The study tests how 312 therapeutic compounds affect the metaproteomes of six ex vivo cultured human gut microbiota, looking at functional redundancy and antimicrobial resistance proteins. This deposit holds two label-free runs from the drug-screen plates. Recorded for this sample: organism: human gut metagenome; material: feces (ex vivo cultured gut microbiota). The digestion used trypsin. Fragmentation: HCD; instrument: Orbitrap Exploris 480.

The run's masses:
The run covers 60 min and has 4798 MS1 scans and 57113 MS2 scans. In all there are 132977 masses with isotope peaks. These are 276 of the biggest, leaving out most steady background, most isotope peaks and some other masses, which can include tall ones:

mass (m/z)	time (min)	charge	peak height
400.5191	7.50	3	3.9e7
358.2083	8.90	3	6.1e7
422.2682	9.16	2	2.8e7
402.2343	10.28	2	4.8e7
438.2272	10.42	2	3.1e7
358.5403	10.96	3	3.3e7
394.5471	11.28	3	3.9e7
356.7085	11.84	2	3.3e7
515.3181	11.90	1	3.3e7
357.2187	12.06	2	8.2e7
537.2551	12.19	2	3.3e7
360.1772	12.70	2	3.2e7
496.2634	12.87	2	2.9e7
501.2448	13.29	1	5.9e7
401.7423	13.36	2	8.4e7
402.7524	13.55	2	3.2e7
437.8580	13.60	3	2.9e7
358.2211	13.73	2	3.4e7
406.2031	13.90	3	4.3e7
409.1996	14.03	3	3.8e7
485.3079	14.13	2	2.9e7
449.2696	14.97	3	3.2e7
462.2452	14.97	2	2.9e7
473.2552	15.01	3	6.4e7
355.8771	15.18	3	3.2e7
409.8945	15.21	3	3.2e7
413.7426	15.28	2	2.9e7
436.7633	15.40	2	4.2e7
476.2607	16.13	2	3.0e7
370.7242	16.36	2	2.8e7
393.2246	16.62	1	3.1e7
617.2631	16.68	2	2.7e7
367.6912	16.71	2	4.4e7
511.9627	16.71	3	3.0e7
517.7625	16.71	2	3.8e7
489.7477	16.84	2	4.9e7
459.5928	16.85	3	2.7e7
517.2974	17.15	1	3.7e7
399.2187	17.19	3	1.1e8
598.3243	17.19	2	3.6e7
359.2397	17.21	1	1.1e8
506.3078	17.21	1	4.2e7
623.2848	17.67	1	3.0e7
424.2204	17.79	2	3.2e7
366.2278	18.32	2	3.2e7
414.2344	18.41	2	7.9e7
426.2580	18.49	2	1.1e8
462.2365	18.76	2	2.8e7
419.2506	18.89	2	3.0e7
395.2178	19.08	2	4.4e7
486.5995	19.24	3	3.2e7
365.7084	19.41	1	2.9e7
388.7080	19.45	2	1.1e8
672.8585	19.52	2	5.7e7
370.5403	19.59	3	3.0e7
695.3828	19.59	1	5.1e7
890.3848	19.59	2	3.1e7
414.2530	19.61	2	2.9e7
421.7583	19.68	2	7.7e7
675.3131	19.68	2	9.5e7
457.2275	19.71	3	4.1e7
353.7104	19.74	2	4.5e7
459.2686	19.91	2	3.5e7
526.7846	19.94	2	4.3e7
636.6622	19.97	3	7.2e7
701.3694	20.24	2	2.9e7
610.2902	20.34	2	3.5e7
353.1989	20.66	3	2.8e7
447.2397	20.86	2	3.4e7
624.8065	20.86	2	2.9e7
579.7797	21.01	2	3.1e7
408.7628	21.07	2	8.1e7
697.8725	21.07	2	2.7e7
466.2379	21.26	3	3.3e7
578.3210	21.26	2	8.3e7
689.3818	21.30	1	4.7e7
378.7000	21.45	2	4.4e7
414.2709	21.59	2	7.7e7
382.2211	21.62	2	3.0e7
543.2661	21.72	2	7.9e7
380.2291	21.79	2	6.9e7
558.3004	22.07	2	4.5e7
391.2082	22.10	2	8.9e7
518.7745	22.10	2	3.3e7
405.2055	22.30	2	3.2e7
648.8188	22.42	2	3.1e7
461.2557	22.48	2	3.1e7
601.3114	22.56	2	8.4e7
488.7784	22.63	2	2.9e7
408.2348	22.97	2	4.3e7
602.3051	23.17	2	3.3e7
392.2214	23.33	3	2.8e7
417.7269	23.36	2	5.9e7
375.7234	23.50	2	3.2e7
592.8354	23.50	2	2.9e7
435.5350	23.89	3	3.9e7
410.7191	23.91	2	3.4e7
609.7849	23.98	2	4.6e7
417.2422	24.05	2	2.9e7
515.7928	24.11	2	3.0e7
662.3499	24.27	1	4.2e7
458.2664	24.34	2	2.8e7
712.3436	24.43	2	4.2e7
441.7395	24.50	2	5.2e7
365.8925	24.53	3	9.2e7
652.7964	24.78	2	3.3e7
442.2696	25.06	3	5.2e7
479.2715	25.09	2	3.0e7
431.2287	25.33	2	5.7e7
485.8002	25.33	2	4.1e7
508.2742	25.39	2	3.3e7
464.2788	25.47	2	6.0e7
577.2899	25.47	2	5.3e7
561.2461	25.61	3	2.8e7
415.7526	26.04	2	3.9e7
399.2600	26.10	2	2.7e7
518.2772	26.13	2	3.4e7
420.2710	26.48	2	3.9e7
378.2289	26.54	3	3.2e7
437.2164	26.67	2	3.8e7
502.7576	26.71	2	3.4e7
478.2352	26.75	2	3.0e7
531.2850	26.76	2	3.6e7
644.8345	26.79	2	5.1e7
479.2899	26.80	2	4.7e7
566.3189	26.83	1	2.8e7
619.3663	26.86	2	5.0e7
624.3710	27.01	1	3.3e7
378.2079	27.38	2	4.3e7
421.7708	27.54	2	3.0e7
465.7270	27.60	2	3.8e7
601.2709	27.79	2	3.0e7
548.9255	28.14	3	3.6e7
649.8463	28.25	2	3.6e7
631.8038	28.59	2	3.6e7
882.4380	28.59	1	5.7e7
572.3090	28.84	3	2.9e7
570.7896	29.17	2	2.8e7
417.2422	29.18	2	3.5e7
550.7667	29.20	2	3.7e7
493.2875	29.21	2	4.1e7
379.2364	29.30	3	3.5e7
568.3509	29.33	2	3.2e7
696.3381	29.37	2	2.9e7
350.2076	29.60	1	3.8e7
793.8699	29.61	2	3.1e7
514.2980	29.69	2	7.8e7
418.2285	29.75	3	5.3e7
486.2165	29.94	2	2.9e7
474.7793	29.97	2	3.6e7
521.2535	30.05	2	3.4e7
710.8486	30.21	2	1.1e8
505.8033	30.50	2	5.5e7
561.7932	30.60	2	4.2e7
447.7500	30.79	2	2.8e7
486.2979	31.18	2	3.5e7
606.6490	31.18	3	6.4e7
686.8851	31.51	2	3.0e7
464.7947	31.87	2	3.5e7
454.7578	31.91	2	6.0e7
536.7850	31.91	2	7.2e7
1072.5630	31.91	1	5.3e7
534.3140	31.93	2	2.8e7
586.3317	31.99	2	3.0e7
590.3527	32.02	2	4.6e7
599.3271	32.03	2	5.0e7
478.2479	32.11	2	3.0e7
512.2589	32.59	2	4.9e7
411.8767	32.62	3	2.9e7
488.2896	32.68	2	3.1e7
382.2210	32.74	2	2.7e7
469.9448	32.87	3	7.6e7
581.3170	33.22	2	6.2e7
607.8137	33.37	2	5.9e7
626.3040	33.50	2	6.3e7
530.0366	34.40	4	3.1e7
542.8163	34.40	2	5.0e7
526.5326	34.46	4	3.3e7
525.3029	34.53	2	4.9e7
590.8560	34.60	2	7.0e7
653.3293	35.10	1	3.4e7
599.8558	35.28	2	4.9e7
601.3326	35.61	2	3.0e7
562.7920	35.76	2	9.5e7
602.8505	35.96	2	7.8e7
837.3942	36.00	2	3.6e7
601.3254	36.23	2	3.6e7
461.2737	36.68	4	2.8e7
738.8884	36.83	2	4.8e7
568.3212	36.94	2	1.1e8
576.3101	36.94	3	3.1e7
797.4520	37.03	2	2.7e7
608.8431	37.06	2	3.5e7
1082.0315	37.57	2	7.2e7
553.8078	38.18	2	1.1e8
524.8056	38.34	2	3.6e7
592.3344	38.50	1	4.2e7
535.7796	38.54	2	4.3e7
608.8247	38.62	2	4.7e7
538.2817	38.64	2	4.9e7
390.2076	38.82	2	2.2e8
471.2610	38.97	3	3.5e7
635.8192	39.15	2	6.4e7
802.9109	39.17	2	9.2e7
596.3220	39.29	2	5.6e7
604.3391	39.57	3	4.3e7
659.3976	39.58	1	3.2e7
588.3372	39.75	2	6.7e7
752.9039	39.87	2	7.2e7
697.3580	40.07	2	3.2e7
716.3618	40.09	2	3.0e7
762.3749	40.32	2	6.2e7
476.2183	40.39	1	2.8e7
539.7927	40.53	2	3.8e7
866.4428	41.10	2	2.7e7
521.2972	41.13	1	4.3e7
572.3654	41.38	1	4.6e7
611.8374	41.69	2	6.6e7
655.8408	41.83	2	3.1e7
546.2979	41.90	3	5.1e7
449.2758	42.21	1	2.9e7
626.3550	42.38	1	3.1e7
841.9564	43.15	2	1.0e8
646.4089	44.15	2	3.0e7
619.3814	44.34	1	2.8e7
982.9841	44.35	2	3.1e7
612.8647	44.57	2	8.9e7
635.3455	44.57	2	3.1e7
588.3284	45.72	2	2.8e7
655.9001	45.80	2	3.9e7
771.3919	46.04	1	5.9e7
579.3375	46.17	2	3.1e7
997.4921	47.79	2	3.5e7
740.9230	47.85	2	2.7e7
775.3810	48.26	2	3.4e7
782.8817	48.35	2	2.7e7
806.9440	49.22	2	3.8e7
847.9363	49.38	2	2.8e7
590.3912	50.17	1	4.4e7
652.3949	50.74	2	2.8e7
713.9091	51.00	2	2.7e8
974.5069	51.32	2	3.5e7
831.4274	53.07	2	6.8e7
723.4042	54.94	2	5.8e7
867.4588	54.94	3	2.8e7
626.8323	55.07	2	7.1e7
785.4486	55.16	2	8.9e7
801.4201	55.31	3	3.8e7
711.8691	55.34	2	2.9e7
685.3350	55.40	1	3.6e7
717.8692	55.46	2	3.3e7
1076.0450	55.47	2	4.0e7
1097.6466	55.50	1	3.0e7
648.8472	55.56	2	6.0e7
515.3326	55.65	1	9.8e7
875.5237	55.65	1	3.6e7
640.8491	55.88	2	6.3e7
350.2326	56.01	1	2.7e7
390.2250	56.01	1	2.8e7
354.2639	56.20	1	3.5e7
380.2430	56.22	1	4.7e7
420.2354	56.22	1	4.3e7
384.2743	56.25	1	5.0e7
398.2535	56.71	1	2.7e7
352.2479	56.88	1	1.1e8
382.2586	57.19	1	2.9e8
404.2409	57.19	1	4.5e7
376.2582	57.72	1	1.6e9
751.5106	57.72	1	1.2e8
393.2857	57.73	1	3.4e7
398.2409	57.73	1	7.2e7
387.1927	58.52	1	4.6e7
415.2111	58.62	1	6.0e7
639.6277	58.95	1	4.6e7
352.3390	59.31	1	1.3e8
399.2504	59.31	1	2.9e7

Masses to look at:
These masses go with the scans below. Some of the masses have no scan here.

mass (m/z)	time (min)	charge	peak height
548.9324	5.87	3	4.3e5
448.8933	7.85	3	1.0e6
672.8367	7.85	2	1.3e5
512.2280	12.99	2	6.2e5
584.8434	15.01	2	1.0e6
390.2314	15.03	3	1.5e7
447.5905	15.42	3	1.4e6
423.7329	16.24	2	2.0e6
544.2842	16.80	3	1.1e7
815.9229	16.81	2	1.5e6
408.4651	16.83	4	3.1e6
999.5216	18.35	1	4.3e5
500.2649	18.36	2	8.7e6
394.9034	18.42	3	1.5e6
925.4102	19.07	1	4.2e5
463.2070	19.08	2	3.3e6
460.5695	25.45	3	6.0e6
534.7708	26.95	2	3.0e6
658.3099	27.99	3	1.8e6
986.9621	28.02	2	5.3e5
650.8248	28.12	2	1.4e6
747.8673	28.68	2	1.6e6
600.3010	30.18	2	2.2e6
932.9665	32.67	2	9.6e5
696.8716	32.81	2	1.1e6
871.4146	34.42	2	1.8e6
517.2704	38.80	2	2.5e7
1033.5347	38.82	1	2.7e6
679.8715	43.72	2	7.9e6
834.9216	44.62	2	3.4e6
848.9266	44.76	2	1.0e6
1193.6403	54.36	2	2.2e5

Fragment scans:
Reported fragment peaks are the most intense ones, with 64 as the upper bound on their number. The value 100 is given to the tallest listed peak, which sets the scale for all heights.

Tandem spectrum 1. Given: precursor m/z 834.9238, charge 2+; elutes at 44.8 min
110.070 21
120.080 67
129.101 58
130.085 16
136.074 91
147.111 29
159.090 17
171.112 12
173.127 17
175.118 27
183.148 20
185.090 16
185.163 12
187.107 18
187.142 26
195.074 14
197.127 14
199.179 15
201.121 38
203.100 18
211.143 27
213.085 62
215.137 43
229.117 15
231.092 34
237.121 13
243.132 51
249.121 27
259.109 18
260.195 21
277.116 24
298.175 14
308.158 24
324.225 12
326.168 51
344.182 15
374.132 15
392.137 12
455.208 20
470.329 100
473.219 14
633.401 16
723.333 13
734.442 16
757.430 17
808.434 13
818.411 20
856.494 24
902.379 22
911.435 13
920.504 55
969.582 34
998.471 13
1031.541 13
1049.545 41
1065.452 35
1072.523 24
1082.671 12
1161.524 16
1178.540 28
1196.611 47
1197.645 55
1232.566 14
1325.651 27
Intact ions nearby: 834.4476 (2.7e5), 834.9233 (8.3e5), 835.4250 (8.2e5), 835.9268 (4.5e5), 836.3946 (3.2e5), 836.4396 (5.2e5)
Top candidate: ETIEFEGETYPLLK - very strong, 99%
Ions assigned: {"Imm-F": 120.080, "y1-H2O": 129.101, "y1-NH3": 130.085, "Imm-Y": 136.074, "y1": 147.111, "PL-CO internal": 183.148, "TI-CO internal": 187.142, "TI-H2O internal": 197.127, "a2": 203.100, "PL internal": 211.143, "b2-H2O": 213.085, "TI internal": 215.137, "b2": 231.092, "IE internal": 243.132, "EF-CO internal": 249.121, "y2": 260.195, "EF internal": 277.116, "PLL internal": 324.225, "b3-H2O": 326.168, "b3": 344.182, "b4-H2O": 455.208, "y4": 470.329, "b4": 473.219, "y5": 633.401, "y6": 734.442, "y8": 920.504, "y9-H2O": 1031.541, "y9": 1049.545, "y10": 1196.611, "y11": 1325.651}

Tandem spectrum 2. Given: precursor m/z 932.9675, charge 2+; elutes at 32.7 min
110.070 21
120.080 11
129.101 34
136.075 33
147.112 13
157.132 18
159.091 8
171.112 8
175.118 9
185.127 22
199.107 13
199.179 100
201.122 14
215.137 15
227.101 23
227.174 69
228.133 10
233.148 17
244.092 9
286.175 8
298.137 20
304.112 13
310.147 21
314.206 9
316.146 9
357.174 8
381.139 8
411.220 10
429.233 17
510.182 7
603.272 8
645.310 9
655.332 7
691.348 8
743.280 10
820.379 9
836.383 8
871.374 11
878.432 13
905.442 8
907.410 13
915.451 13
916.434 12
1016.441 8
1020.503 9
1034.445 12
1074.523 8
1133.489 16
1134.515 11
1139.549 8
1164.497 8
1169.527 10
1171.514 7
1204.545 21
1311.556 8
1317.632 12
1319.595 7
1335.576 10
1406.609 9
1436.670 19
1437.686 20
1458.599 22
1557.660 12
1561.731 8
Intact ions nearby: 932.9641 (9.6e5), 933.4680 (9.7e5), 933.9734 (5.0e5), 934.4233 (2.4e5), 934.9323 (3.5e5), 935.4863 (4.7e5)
Top candidate: ILSDPEASENDKYVALT - very strong, 99%
Ions assigned: {"Imm-Y": 136.075, "a2": 199.179, "y2-H2O": 215.137, "b2": 227.174, "y2": 233.148, "y3-H2O": 286.175, "PEA internal": 298.137, "b3": 314.206, "LSD internal": 316.146, "b4-H2O": 411.220, "b4": 429.233, "b6": 655.332, "y10": 1139.549, "b11": 1171.514, "y13": 1436.670, "b14": 1561.731}

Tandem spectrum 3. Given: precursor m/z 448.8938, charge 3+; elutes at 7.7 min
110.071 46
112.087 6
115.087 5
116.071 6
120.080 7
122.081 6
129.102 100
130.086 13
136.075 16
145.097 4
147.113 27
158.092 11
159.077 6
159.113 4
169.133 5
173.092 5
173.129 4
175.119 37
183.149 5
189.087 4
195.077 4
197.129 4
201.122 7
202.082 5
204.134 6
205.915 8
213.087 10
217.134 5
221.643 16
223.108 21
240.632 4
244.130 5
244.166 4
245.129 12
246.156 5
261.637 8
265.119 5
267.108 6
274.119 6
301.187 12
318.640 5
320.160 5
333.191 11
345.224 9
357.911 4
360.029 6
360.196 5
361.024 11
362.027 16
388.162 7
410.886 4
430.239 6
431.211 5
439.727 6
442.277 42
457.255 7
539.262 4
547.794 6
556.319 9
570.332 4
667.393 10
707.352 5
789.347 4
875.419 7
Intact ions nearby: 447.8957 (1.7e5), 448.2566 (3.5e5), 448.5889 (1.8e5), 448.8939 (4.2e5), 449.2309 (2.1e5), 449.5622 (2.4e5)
Top candidate: SYHEGSKNPVAR - very strong, 99%
Ions assigned: {"Imm-H": 110.071, "Imm-R-NH3": 112.087, "Imm-Y": 136.075, "y1-NH3": 158.092, "y1": 175.119, "y4^2": 221.643, "a2": 223.108, "y2": 246.156, "y3": 345.224, "b3": 388.162, "y4": 442.277, "y10^2": 547.794, "y5": 556.319, "y6-NH3": 667.393, "b7": 789.347}

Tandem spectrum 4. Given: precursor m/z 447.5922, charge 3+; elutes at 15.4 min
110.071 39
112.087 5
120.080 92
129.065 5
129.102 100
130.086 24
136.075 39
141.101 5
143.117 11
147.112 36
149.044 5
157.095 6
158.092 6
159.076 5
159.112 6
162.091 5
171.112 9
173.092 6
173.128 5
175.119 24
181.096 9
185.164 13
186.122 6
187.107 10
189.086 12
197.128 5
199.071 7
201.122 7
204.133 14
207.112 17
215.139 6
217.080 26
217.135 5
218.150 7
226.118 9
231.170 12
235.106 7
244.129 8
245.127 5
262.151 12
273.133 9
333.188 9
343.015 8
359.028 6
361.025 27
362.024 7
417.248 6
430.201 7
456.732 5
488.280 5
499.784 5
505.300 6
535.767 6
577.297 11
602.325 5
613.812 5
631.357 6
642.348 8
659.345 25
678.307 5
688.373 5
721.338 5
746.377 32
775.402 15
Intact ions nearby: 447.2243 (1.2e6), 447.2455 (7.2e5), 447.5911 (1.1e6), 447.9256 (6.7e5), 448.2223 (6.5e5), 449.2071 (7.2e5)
Top candidate: VDKSGIVHTSIGK - very strong, 99%
Ions assigned: {"Imm-H": 110.071, "y1-H2O": 129.102, "y1-NH3": 130.086, "y1": 147.112, "y3^2": 159.112, "y2-H2O": 186.122, "a2": 187.107, "y2": 204.133, "b5^2": 244.129, "y10^2": 499.784, "y5": 505.300, "y6": 642.348}

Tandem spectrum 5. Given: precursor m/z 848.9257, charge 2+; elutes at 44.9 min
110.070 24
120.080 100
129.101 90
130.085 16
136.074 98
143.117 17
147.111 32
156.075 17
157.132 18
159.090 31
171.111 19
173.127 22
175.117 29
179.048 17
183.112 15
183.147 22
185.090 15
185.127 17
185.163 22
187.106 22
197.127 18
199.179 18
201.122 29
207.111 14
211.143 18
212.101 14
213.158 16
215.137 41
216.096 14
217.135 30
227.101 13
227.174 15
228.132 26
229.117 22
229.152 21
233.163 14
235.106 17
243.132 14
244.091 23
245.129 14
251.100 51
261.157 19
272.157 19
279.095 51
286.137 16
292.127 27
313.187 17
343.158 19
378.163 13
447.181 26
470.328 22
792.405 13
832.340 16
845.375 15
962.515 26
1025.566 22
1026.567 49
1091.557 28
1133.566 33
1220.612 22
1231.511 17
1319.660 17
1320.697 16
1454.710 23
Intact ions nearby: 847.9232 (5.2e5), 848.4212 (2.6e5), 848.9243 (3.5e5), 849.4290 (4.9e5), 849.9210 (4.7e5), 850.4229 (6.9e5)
Top candidate: DYVSVSEFEGNPILK - strong, 90%
Ions assigned: {"Imm-F": 120.080, "y1-H2O": 129.101, "y1-NH3": 130.085, "Imm-Y": 136.074, "y1": 147.111, "a2": 251.100, "b2": 279.095, "b3": 378.163, "b4-H2O": 447.181, "y4": 470.328, "y10": 1133.566, "y12": 1319.660}

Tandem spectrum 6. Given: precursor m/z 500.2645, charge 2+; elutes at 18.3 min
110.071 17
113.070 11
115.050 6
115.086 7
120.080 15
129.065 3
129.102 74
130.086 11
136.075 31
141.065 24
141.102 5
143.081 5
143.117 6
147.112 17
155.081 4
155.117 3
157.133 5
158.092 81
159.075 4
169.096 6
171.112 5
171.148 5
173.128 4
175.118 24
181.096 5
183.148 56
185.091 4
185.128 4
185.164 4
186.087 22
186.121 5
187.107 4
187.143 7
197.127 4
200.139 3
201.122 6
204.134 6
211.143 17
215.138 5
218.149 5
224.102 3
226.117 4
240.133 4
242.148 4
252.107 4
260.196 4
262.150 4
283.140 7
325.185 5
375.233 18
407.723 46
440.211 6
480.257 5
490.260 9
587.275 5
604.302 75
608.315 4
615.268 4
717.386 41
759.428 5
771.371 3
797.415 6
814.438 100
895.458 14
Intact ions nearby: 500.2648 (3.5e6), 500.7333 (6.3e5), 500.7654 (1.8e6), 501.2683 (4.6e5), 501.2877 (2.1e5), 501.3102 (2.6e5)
Top candidate: NAPINDLSR - very strong, 99%
Ions assigned: {"AP-CO internal": 141.102, "a2": 158.092, "AP internal": 169.096, "LS-CO internal": 173.128, "y1": 175.118, "PI-CO internal": 183.148, "b2": 186.087, "LS internal": 201.122, "PI internal": 211.143, "y2": 262.150, "b3": 283.140, "PIN internal": 325.185, "y3": 375.233, "y7^2": 407.723, "PIND internal": 440.211, "y4": 490.260, "y5-NH3": 587.275, "y5": 604.302, "y6": 717.386, "y7-NH3": 797.415, "y7": 814.438}

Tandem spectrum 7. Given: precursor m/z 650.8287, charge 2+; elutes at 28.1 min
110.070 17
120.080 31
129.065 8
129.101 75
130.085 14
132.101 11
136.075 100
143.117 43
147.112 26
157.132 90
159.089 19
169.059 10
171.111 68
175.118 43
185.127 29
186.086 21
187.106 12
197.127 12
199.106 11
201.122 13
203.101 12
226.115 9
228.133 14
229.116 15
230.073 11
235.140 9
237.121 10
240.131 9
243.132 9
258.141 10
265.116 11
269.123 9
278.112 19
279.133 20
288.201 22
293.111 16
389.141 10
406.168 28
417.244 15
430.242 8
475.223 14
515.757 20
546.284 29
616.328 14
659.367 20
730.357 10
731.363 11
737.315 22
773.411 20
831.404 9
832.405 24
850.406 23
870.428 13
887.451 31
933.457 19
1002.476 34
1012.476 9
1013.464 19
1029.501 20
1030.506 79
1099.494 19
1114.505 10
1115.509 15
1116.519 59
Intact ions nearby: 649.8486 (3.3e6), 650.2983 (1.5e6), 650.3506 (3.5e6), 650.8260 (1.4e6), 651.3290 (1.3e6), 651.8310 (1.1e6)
Top candidate: unidentified

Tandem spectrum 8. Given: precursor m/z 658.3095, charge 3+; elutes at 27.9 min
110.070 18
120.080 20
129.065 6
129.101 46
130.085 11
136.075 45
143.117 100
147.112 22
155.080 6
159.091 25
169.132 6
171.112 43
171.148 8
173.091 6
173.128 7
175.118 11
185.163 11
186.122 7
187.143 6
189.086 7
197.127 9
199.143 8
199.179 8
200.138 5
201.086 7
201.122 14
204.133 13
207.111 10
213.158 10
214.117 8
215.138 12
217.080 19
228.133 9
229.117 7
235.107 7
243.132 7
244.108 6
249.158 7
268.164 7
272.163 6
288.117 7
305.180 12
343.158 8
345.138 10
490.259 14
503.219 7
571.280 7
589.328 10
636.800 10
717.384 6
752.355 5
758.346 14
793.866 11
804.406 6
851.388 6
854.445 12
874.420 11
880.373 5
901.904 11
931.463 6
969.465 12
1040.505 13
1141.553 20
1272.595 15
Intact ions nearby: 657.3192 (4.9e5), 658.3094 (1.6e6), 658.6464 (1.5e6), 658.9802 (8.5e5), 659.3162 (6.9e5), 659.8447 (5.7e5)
Top candidate: AVTDAGWMTADHQVGQTGK - very strong, 99%
Ions assigned: {"Imm-H": 110.070, "AG internal": 129.065, "y1-H2O": 129.101, "y1-NH3": 130.085, "a2": 143.117, "y1": 147.112, "TA-H2O internal": 155.080, "Imm-W": 159.091, "b2": 171.112, "TA internal": 173.091, "VT-CO internal": 173.128, "y2-H2O": 186.122, "TD-CO internal": 189.086, "QV-CO internal": 200.138, "VT internal": 201.122, "y2": 204.133, "TD internal": 217.080, "QV internal": 228.133, "GW internal": 244.108, "TDA internal": 288.117, "y3": 305.180, "TDAG internal": 345.138, "y5": 490.259, "y11^2": 571.280, "y6": 589.328, "y12^2": 636.800, "y7": 717.384, "y14^2": 758.346, "y15^2": 793.866, "y16^2": 851.388, "y8": 854.445, "y17^2": 901.904, "y9": 969.465, "y10": 1040.505, "y11": 1141.553, "y12": 1272.595}

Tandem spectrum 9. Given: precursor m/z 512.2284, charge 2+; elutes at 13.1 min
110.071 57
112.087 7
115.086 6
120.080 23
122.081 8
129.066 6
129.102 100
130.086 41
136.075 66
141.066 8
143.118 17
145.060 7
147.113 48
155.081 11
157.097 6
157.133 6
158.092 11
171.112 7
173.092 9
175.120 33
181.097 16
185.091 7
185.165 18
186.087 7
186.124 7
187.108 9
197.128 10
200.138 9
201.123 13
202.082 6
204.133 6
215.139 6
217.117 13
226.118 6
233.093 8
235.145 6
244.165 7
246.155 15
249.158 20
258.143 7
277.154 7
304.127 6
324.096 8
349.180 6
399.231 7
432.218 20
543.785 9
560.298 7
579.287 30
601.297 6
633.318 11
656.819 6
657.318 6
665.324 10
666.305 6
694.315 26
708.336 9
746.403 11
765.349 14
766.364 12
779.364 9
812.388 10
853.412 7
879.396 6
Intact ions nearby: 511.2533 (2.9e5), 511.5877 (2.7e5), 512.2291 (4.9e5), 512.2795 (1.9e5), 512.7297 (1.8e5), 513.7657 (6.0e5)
Top candidate: GSNADFGEAR - very strong, 99%
Ions assigned: {"Imm-R-NH3": 112.087, "Imm-F": 120.080, "b2": 145.060, "y1-NH3": 158.092, "y1": 175.120, "y2": 246.155, "y4": 432.218, "y5": 579.287, "y6": 694.315, "y7": 765.349, "y8": 879.396}

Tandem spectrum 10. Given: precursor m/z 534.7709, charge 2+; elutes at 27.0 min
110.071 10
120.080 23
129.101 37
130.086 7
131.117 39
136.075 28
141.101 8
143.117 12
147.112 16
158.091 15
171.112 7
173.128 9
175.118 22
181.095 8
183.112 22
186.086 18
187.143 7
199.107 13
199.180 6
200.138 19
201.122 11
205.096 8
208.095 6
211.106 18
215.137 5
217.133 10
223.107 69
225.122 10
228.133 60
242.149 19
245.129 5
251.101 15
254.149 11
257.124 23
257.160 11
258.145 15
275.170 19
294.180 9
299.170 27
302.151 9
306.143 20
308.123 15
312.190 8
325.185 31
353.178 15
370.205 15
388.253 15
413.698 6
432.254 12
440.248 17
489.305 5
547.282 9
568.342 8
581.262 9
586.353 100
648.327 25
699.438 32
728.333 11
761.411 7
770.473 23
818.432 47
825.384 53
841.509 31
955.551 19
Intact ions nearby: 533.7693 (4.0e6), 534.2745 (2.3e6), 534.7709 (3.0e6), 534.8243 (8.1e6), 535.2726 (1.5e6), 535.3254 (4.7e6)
Top candidate: SYGLTDSLGR - very strong, 99%
Ions assigned: {"Imm-Y": 136.075, "y1-NH3": 158.091, "y1": 175.118, "a2": 223.107, "b2": 251.101, "SLG internal": 258.145, "b3": 308.123, "y4": 432.254, "y5": 547.282, "y6": 648.327, "y7": 761.411, "y8": 818.432}

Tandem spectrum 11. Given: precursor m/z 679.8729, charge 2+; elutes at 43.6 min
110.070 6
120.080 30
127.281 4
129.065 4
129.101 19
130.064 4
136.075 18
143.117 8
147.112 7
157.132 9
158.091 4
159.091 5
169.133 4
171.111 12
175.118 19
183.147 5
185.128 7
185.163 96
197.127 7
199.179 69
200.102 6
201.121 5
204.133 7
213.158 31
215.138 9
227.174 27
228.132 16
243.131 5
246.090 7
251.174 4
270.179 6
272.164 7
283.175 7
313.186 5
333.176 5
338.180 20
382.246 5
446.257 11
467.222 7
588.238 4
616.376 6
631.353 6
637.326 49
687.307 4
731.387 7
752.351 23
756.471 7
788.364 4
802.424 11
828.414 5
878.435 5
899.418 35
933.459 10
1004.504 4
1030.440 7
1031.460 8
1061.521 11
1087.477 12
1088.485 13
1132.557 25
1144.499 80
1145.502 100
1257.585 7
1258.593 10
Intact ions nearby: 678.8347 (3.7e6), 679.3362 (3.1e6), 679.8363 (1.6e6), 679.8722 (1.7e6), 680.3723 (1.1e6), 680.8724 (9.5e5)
Top candidate: LIAGAMADAVLEGK - very strong, 99%
Ions assigned: {"y1-H2O": 129.101, "y1": 147.112, "a2": 199.179, "AGA internal": 200.102, "y2": 204.133, "b2": 227.174, "IAGA internal": 313.186, "y3": 333.176, "y4": 446.257, "y7": 731.387, "y8": 802.424, "y9": 933.459, "y10": 1004.504, "y11": 1061.521, "y12": 1132.557}

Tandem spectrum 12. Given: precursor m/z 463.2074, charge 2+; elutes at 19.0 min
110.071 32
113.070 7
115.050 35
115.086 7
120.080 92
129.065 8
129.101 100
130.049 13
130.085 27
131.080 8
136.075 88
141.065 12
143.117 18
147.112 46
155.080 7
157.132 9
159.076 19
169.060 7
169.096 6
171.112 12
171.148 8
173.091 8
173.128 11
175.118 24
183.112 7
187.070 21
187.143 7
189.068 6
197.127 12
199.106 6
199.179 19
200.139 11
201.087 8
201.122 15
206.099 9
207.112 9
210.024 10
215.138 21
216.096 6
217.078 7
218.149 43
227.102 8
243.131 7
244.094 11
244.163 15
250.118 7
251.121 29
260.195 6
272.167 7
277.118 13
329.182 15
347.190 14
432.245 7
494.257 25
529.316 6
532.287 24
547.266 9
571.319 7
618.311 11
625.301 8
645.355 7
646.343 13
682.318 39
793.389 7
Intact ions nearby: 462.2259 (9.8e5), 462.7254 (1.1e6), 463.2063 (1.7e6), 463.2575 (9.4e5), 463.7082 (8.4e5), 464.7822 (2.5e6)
Top candidate: GGEGMFEAK - very strong, 99%
Ions assigned: {"b2": 115.050, "Imm-F": 120.080, "y1-H2O": 129.101, "y1-NH3": 130.085, "y1": 147.112, "y2-H2O": 200.139, "y2-NH3": 201.122, "a3": 216.096, "y2": 218.149, "b3": 244.094, "y3-H2O": 329.182, "y3": 347.190, "y4": 494.257, "y5": 625.301, "y6": 682.318}

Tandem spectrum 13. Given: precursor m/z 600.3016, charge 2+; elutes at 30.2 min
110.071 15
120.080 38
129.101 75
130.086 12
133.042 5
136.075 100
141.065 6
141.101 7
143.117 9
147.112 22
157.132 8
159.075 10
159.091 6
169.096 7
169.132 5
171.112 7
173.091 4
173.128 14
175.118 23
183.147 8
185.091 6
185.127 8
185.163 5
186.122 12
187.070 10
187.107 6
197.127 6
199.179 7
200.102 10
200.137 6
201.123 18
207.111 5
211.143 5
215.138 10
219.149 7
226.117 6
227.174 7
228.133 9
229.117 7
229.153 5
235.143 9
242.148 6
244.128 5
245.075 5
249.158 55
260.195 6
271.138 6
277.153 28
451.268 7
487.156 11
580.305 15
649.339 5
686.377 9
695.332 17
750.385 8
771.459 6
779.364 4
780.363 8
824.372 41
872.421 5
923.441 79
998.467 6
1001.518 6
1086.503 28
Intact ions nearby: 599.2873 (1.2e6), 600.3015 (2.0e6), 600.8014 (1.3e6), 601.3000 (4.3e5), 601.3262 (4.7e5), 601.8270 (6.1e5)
Top candidate: IYVEDEYIR - very strong, 99%
Ions assigned: {"Imm-Y": 136.075, "y1": 175.118, "VE-CO internal": 201.123, "VE internal": 229.117, "ED internal": 245.075, "a2": 249.158, "b2": 277.153, "y3": 451.268, "y4": 580.305, "y5": 695.332, "y6": 824.372, "y7": 923.441, "y8": 1086.503}

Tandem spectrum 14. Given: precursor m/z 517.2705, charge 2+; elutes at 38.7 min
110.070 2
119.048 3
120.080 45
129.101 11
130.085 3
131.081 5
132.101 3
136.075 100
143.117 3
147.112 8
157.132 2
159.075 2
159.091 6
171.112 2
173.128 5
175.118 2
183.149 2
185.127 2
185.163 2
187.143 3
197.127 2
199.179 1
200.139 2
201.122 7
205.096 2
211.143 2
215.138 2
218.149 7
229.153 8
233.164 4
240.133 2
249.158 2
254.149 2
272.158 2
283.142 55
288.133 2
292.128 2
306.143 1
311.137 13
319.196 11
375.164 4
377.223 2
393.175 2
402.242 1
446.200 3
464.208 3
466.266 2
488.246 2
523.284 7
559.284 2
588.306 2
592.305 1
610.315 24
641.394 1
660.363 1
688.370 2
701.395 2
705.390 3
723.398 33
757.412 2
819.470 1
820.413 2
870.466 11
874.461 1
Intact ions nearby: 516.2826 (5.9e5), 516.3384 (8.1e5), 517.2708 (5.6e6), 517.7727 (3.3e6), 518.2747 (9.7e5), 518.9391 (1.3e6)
Top candidate: YFLSGFTAK - very strong, 99%
Ions assigned: {"Imm-F": 120.080, "y1-H2O": 129.101, "y1-NH3": 130.085, "Imm-Y": 136.075, "y1": 147.112, "y2-H2O": 200.139, "y2-NH3": 201.122, "GF internal": 205.096, "y2": 218.149, "a2": 283.142, "GFT-H2O internal": 288.133, "SGF internal": 292.128, "GFT internal": 306.143, "b2": 311.137, "y3": 319.196, "SGFT internal": 393.175, "y4": 466.266, "y5": 523.284, "y6-H2O": 592.305, "y6": 610.315, "y7-H2O": 705.390, "y7": 723.398, "y8": 870.466}

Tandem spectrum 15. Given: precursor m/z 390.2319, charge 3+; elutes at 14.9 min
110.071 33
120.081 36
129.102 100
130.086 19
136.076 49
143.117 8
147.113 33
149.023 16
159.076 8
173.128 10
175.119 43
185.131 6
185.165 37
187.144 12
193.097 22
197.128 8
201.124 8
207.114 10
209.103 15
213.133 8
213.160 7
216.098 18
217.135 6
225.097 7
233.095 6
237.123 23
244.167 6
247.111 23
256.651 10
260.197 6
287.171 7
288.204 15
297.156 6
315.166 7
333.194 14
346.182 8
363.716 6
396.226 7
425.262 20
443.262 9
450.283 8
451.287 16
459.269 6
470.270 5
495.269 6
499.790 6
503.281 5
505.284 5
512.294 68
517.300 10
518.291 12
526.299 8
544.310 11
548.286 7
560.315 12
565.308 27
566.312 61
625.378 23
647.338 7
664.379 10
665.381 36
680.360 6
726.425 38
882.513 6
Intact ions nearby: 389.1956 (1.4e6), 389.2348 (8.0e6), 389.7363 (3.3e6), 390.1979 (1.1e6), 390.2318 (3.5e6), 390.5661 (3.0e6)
Top candidate: KTGGVTISHLR - very strong, 99%
Ions assigned: {"Imm-H": 110.071, "y1": 175.119, "y3^2": 213.133, "TGG internal": 216.098, "y4^2": 256.651, "b3": 287.171, "y2": 288.204, "TGGV internal": 315.166, "y6^2": 363.716, "y3": 425.262, "b5": 443.262, "y9^2": 470.270, "y4-NH3": 495.269, "y4": 512.294, "b6-H2O": 526.299, "b6": 544.310, "y5": 625.378, "y6": 726.425, "y8": 882.513}

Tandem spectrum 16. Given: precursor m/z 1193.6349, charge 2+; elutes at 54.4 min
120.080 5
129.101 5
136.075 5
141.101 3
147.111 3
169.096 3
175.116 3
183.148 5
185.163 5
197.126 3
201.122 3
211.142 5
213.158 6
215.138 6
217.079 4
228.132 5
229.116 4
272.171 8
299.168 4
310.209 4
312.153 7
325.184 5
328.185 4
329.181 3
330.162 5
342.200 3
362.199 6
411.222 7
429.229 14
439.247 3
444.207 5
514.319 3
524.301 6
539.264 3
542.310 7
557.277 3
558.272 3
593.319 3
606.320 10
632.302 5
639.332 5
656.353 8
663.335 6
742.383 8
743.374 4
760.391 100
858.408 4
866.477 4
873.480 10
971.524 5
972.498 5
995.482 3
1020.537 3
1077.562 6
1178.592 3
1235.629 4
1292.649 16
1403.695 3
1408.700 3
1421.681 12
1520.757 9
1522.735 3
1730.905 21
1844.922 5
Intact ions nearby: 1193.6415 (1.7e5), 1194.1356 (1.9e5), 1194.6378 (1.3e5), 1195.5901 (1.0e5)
Top candidate: VIDTLNPIVEGGTGFIPGPFGTGK - very strong, 99%
Ions assigned: {"Imm-F": 120.080, "y1-H2O": 129.101, "y1": 147.111, "PI-CO internal": 183.148, "a2": 185.163, "TL-H2O internal": 197.126, "ID-CO internal": 201.122, "PI internal": 211.142, "b2": 213.158, "TL internal": 215.138, "DT internal": 217.079, "LN internal": 228.132, "ID internal": 229.116, "PIV internal": 310.209, "IDT-H2O internal": 312.153, "LNP internal": 325.184, "b3": 328.185, "TLN internal": 329.181, "IDT internal": 330.162, "IVE internal": 342.200, "y4": 362.199, "b4-H2O": 411.222, "b4": 429.229, "PIVE internal": 439.247, "DTLN internal": 444.207, "a5": 514.319, "b5-H2O": 524.301, "b5": 542.310, "y6": 606.320, "b6-NH3": 639.332, "b6": 656.353, "y7": 663.335, "y8-H2O": 742.383, "y8-NH3": 743.374, "y8": 760.391, "b8": 866.477, "y9": 873.480, "y10": 1020.537, "y11": 1077.562, "y12": 1178.592, "y13": 1235.629, "y14": 1292.649, "y15-H2O": 1403.695, "y15": 1421.681, "y16": 1520.757, "y18": 1730.905, "y19": 1844.922}

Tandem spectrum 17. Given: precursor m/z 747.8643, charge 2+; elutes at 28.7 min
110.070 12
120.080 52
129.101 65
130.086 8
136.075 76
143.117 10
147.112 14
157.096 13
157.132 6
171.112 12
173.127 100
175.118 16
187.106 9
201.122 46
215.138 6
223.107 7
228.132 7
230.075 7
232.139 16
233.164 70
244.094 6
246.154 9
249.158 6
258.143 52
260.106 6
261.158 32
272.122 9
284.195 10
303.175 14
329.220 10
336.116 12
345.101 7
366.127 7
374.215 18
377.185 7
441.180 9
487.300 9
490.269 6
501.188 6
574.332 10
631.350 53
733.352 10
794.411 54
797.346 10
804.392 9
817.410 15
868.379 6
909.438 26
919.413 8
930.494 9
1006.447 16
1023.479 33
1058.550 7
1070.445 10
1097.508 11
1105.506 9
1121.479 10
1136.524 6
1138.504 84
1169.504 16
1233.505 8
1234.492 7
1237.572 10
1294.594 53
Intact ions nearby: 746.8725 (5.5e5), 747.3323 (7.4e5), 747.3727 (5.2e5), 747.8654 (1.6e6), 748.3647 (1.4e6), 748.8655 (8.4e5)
Top candidate: SIGVDNDYGSLAAGR - very strong, 98%
Ions assigned: {"GV-CO internal": 129.101, "Imm-Y": 136.075, "IG-CO internal": 143.117, "GV internal": 157.096, "IG internal": 171.112, "a2": 173.127, "y1": 175.118, "b2": 201.122, "DN internal": 230.075, "y2": 232.139, "b3": 258.143, "GVD internal": 272.122, "y3": 303.175, "DYG internal": 336.116, "DND internal": 345.101, "y4": 374.215, "y5": 487.300, "y6": 574.332, "y7": 631.350, "y8": 794.411, "y9": 909.438, "y10-NH3": 1006.447, "y10": 1023.479, "y11-NH3": 1121.479, "y11": 1138.504, "y12": 1237.572, "y13": 1294.594}

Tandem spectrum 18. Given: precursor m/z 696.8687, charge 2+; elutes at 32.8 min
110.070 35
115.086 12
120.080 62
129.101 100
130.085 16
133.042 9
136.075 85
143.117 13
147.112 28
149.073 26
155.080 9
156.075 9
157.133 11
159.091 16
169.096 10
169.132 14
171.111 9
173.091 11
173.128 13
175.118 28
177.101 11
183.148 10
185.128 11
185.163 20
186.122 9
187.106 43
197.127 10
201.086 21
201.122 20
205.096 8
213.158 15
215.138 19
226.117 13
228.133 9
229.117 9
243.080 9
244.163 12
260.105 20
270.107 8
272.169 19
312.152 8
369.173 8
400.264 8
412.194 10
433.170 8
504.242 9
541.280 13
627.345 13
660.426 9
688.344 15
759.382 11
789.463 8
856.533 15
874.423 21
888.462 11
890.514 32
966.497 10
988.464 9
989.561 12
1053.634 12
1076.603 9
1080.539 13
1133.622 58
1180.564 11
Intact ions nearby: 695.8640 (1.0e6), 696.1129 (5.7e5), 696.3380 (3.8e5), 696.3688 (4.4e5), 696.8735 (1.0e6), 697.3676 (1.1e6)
Top candidate: MQGSVTEFLKPR - very strong, 99%
Ions assigned: {"Imm-F": 120.080, "y1": 175.118, "b2-NH3": 243.080, "b2": 260.105, "y2": 272.169, "y3": 400.264, "prec-NH3^2": 688.344, "y6": 789.463, "y7": 890.514, "y8": 989.561, "y9": 1076.603, "y10": 1133.622}

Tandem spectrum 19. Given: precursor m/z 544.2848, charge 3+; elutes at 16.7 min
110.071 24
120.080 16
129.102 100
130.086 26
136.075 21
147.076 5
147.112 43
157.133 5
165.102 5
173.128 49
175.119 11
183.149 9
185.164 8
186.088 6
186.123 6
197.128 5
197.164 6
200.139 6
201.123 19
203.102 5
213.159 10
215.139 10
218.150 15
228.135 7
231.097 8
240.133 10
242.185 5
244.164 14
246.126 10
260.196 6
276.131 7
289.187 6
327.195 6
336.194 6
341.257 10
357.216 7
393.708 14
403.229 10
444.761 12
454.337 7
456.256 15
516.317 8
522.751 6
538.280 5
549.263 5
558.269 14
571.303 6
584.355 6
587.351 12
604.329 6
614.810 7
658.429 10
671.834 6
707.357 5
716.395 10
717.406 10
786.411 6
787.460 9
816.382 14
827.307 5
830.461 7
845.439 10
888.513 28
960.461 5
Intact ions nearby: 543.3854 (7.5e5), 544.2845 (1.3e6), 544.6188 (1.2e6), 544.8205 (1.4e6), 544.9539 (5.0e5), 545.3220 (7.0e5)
Top candidate: ARLDKSDEEAINAAK - very strong, 99%
Ions assigned: {"y1-H2O": 129.102, "y1-NH3": 130.086, "y1": 147.112, "y2-H2O": 200.139, "y2-NH3": 201.123, "y2": 218.150, "y3": 289.187, "b6^2": 336.194, "LDK internal": 357.216, "b7^2": 393.708, "y4": 403.229, "b4": 456.256, "y5": 516.317, "b9^2": 522.751, "prec-H2O^3": 538.280, "b10-H2O^2": 549.263, "b10^2": 558.269, "b5": 584.355, "y6": 587.351, "b11^2": 614.810, "b12^2": 671.834, "b13^2": 707.357, "y7": 716.395, "b7": 786.411, "y8": 845.439, "y9": 960.461}

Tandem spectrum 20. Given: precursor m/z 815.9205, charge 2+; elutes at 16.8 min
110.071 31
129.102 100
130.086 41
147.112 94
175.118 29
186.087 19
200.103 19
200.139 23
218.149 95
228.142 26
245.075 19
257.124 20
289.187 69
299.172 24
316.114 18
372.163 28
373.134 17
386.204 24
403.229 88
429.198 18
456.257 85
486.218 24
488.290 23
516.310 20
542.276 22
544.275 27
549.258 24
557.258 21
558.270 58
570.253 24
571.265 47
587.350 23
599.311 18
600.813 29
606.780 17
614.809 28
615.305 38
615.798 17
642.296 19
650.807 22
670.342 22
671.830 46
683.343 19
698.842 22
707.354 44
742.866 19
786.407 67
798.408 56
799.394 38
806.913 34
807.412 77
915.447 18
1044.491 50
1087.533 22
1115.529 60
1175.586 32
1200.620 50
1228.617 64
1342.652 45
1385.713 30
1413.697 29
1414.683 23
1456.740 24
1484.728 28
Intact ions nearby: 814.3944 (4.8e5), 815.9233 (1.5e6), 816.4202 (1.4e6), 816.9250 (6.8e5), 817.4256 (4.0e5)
The same neutral mass as scan 19, in a different charge state and at about the same time. Shared peaks include that scan's b12^2, b13^2, y1, y2, y3, y4, y5 and y6.
Top candidate: ARLDKSDEEAINAAK - very strong, 99%
Ions assigned: {"y1-H2O": 129.102, "y1-NH3": 130.086, "y1": 147.112, "NA internal": 186.087, "y2-H2O": 200.139, "y2": 218.149, "b2": 228.142, "DE internal": 245.075, "NAA internal": 257.124, "y3": 289.187, "AIN internal": 299.172, "y4-NH3": 386.204, "y4": 403.229, "b4": 456.257, "y5": 516.310, "b10-H2O^2": 549.258, "b10^2": 558.270, "y6": 587.350, "b11^2": 614.809, "b12^2": 671.830, "b13-NH3^2": 698.842, "b13^2": 707.354, "b14^2": 742.866, "b7": 786.407, "prec-H2O^2": 806.913, "prec-NH3^2": 807.412, "b8": 915.447, "b9": 1044.491, "a10": 1087.533, "b10": 1115.529, "y11": 1175.586, "a11": 1200.620, "b11": 1228.617, "b12": 1342.652, "b13": 1413.697, "a14": 1456.740, "b14": 1484.728}

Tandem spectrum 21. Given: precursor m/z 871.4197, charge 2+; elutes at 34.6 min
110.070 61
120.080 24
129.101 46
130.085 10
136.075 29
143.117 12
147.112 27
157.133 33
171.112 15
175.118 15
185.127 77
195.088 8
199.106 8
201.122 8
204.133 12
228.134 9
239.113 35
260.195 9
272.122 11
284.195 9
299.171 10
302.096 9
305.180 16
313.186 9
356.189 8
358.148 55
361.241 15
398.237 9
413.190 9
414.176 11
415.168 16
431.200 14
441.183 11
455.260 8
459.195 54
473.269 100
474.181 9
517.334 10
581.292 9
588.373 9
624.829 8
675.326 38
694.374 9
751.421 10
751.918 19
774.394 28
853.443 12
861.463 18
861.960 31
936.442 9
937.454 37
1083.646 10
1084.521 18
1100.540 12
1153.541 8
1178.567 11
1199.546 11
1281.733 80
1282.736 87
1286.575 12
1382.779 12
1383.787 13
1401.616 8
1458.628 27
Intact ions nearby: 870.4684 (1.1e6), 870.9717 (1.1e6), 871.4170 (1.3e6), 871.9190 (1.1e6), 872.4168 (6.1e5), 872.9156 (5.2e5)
Top candidate: IAVGDSDFYVSDPATGK - very strong, 99%
Ions assigned: {"Imm-F": 120.080, "y1-H2O": 129.101, "y1-NH3": 130.085, "Imm-Y": 136.075, "y1": 147.112, "a2": 157.133, "b2": 185.127, "y2": 204.133, "AVG internal": 228.134, "VGD internal": 272.122, "b3": 284.195, "y3": 305.180, "y5-H2O": 455.260, "y5": 473.269, "y7": 675.326, "y8": 774.394, "y9": 937.454, "y10": 1084.521, "y11": 1199.546, "y12": 1286.575, "y13": 1401.616, "y14": 1458.628}

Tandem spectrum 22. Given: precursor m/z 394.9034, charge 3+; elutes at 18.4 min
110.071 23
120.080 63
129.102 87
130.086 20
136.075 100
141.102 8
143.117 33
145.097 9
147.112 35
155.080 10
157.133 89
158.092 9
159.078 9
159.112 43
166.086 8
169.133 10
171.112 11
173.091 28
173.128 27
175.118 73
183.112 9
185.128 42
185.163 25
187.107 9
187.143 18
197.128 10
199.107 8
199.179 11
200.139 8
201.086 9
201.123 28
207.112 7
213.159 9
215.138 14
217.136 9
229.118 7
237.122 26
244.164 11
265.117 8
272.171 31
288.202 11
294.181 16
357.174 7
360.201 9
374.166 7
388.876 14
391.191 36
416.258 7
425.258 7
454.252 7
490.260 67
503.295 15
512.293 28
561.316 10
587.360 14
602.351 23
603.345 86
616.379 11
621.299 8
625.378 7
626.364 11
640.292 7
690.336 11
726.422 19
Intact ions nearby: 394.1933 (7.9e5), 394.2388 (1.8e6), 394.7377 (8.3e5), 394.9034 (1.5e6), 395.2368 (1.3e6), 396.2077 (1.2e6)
Top candidate: K[+14.0157]TGGVTISHLR - very weak, 35%
Ions assigned: {"Imm-H": 110.071, "y1-NH3": 158.092, "y1": 175.118, "b2": 244.164, "y2": 288.202, "y3": 425.258, "y4": 512.293, "y5": 625.378, "y6": 726.422}

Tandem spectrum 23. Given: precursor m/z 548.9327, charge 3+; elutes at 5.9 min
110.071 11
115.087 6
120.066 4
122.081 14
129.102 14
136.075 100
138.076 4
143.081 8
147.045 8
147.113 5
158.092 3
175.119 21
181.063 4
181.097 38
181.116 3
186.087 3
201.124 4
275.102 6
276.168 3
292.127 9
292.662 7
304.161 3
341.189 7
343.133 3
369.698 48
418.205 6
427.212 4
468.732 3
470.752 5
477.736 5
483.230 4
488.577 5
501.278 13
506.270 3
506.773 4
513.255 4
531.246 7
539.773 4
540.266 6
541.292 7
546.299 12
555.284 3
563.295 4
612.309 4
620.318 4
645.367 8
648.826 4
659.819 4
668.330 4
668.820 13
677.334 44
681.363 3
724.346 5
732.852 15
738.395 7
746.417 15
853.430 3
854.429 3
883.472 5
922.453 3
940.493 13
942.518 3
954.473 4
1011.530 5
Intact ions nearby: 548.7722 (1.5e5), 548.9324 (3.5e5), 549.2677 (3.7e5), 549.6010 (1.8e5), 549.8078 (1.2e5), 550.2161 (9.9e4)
Top candidate: YQGGNNAGHTVKNER - very strong, 99%
Ions assigned: {"Imm-H": 110.071, "Imm-Y": 136.075, "y1-NH3": 158.092, "y1": 175.119, "QG internal": 186.087, "TV internal": 201.124, "b2-NH3": 275.102, "b2": 292.127, "y2": 304.161, "GGNN internal": 343.133, "y3": 418.205, "y8^2": 470.752, "y9^2": 506.270, "y9^2 M+1": 506.773, "y4": 546.299, "y10^2": 563.295, "y11^2": 620.318, "y5": 645.367, "y12^2": 648.826, "y13-H2O^2": 668.330, "y13-NH3^2": 668.820, "y13^2": 677.334, "y14-NH3^2": 732.852, "y6": 746.417, "y7": 883.472, "y8": 940.493, "y9": 1011.530}

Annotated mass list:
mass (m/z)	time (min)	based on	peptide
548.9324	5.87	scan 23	YQGGNNAGHTVKNER
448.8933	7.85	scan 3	SYHEGSKNPVAR
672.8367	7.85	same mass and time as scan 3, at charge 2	SYHEGSKNPVAR
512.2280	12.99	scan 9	GSNADFGEAR
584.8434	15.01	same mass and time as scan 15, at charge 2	KTGGVTISHLR
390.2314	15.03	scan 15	KTGGVTISHLR
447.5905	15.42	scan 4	VDKSGIVHTSIGK
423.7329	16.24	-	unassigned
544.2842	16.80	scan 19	ARLDKSDEEAINAAK
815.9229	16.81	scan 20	ARLDKSDEEAINAAK
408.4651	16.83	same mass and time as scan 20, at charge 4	ARLDKSDEEAINAAK
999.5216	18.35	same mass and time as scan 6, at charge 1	NAPINDLSR
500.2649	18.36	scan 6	NAPINDLSR
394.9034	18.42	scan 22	K[+14.0157]TGGVTISHLR (only a guess)
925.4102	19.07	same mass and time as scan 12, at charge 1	GGEGMFEAK
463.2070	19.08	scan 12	GGEGMFEAK
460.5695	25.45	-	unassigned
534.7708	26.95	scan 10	SYGLTDSLGR
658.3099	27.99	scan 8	AVTDAGWMTADHQVGQTGK
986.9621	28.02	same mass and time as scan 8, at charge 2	AVTDAGWMTADHQVGQTGK
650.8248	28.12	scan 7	unassigned
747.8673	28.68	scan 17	SIGVDNDYGSLAAGR
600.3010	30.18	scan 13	IYVEDEYIR
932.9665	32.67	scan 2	ILSDPEASENDKYVALT
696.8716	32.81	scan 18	MQGSVTEFLKPR
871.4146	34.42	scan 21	IAVGDSDFYVSDPATGK
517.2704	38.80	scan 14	YFLSGFTAK
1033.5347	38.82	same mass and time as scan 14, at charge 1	YFLSGFTAK
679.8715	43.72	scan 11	LIAGAMADAVLEGK
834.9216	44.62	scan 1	ETIEFEGETYPLLK
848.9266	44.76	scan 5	DYVSVSEFEGNPILK
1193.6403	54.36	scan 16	VIDTLNPIVEGGTGFIPGPFGTGK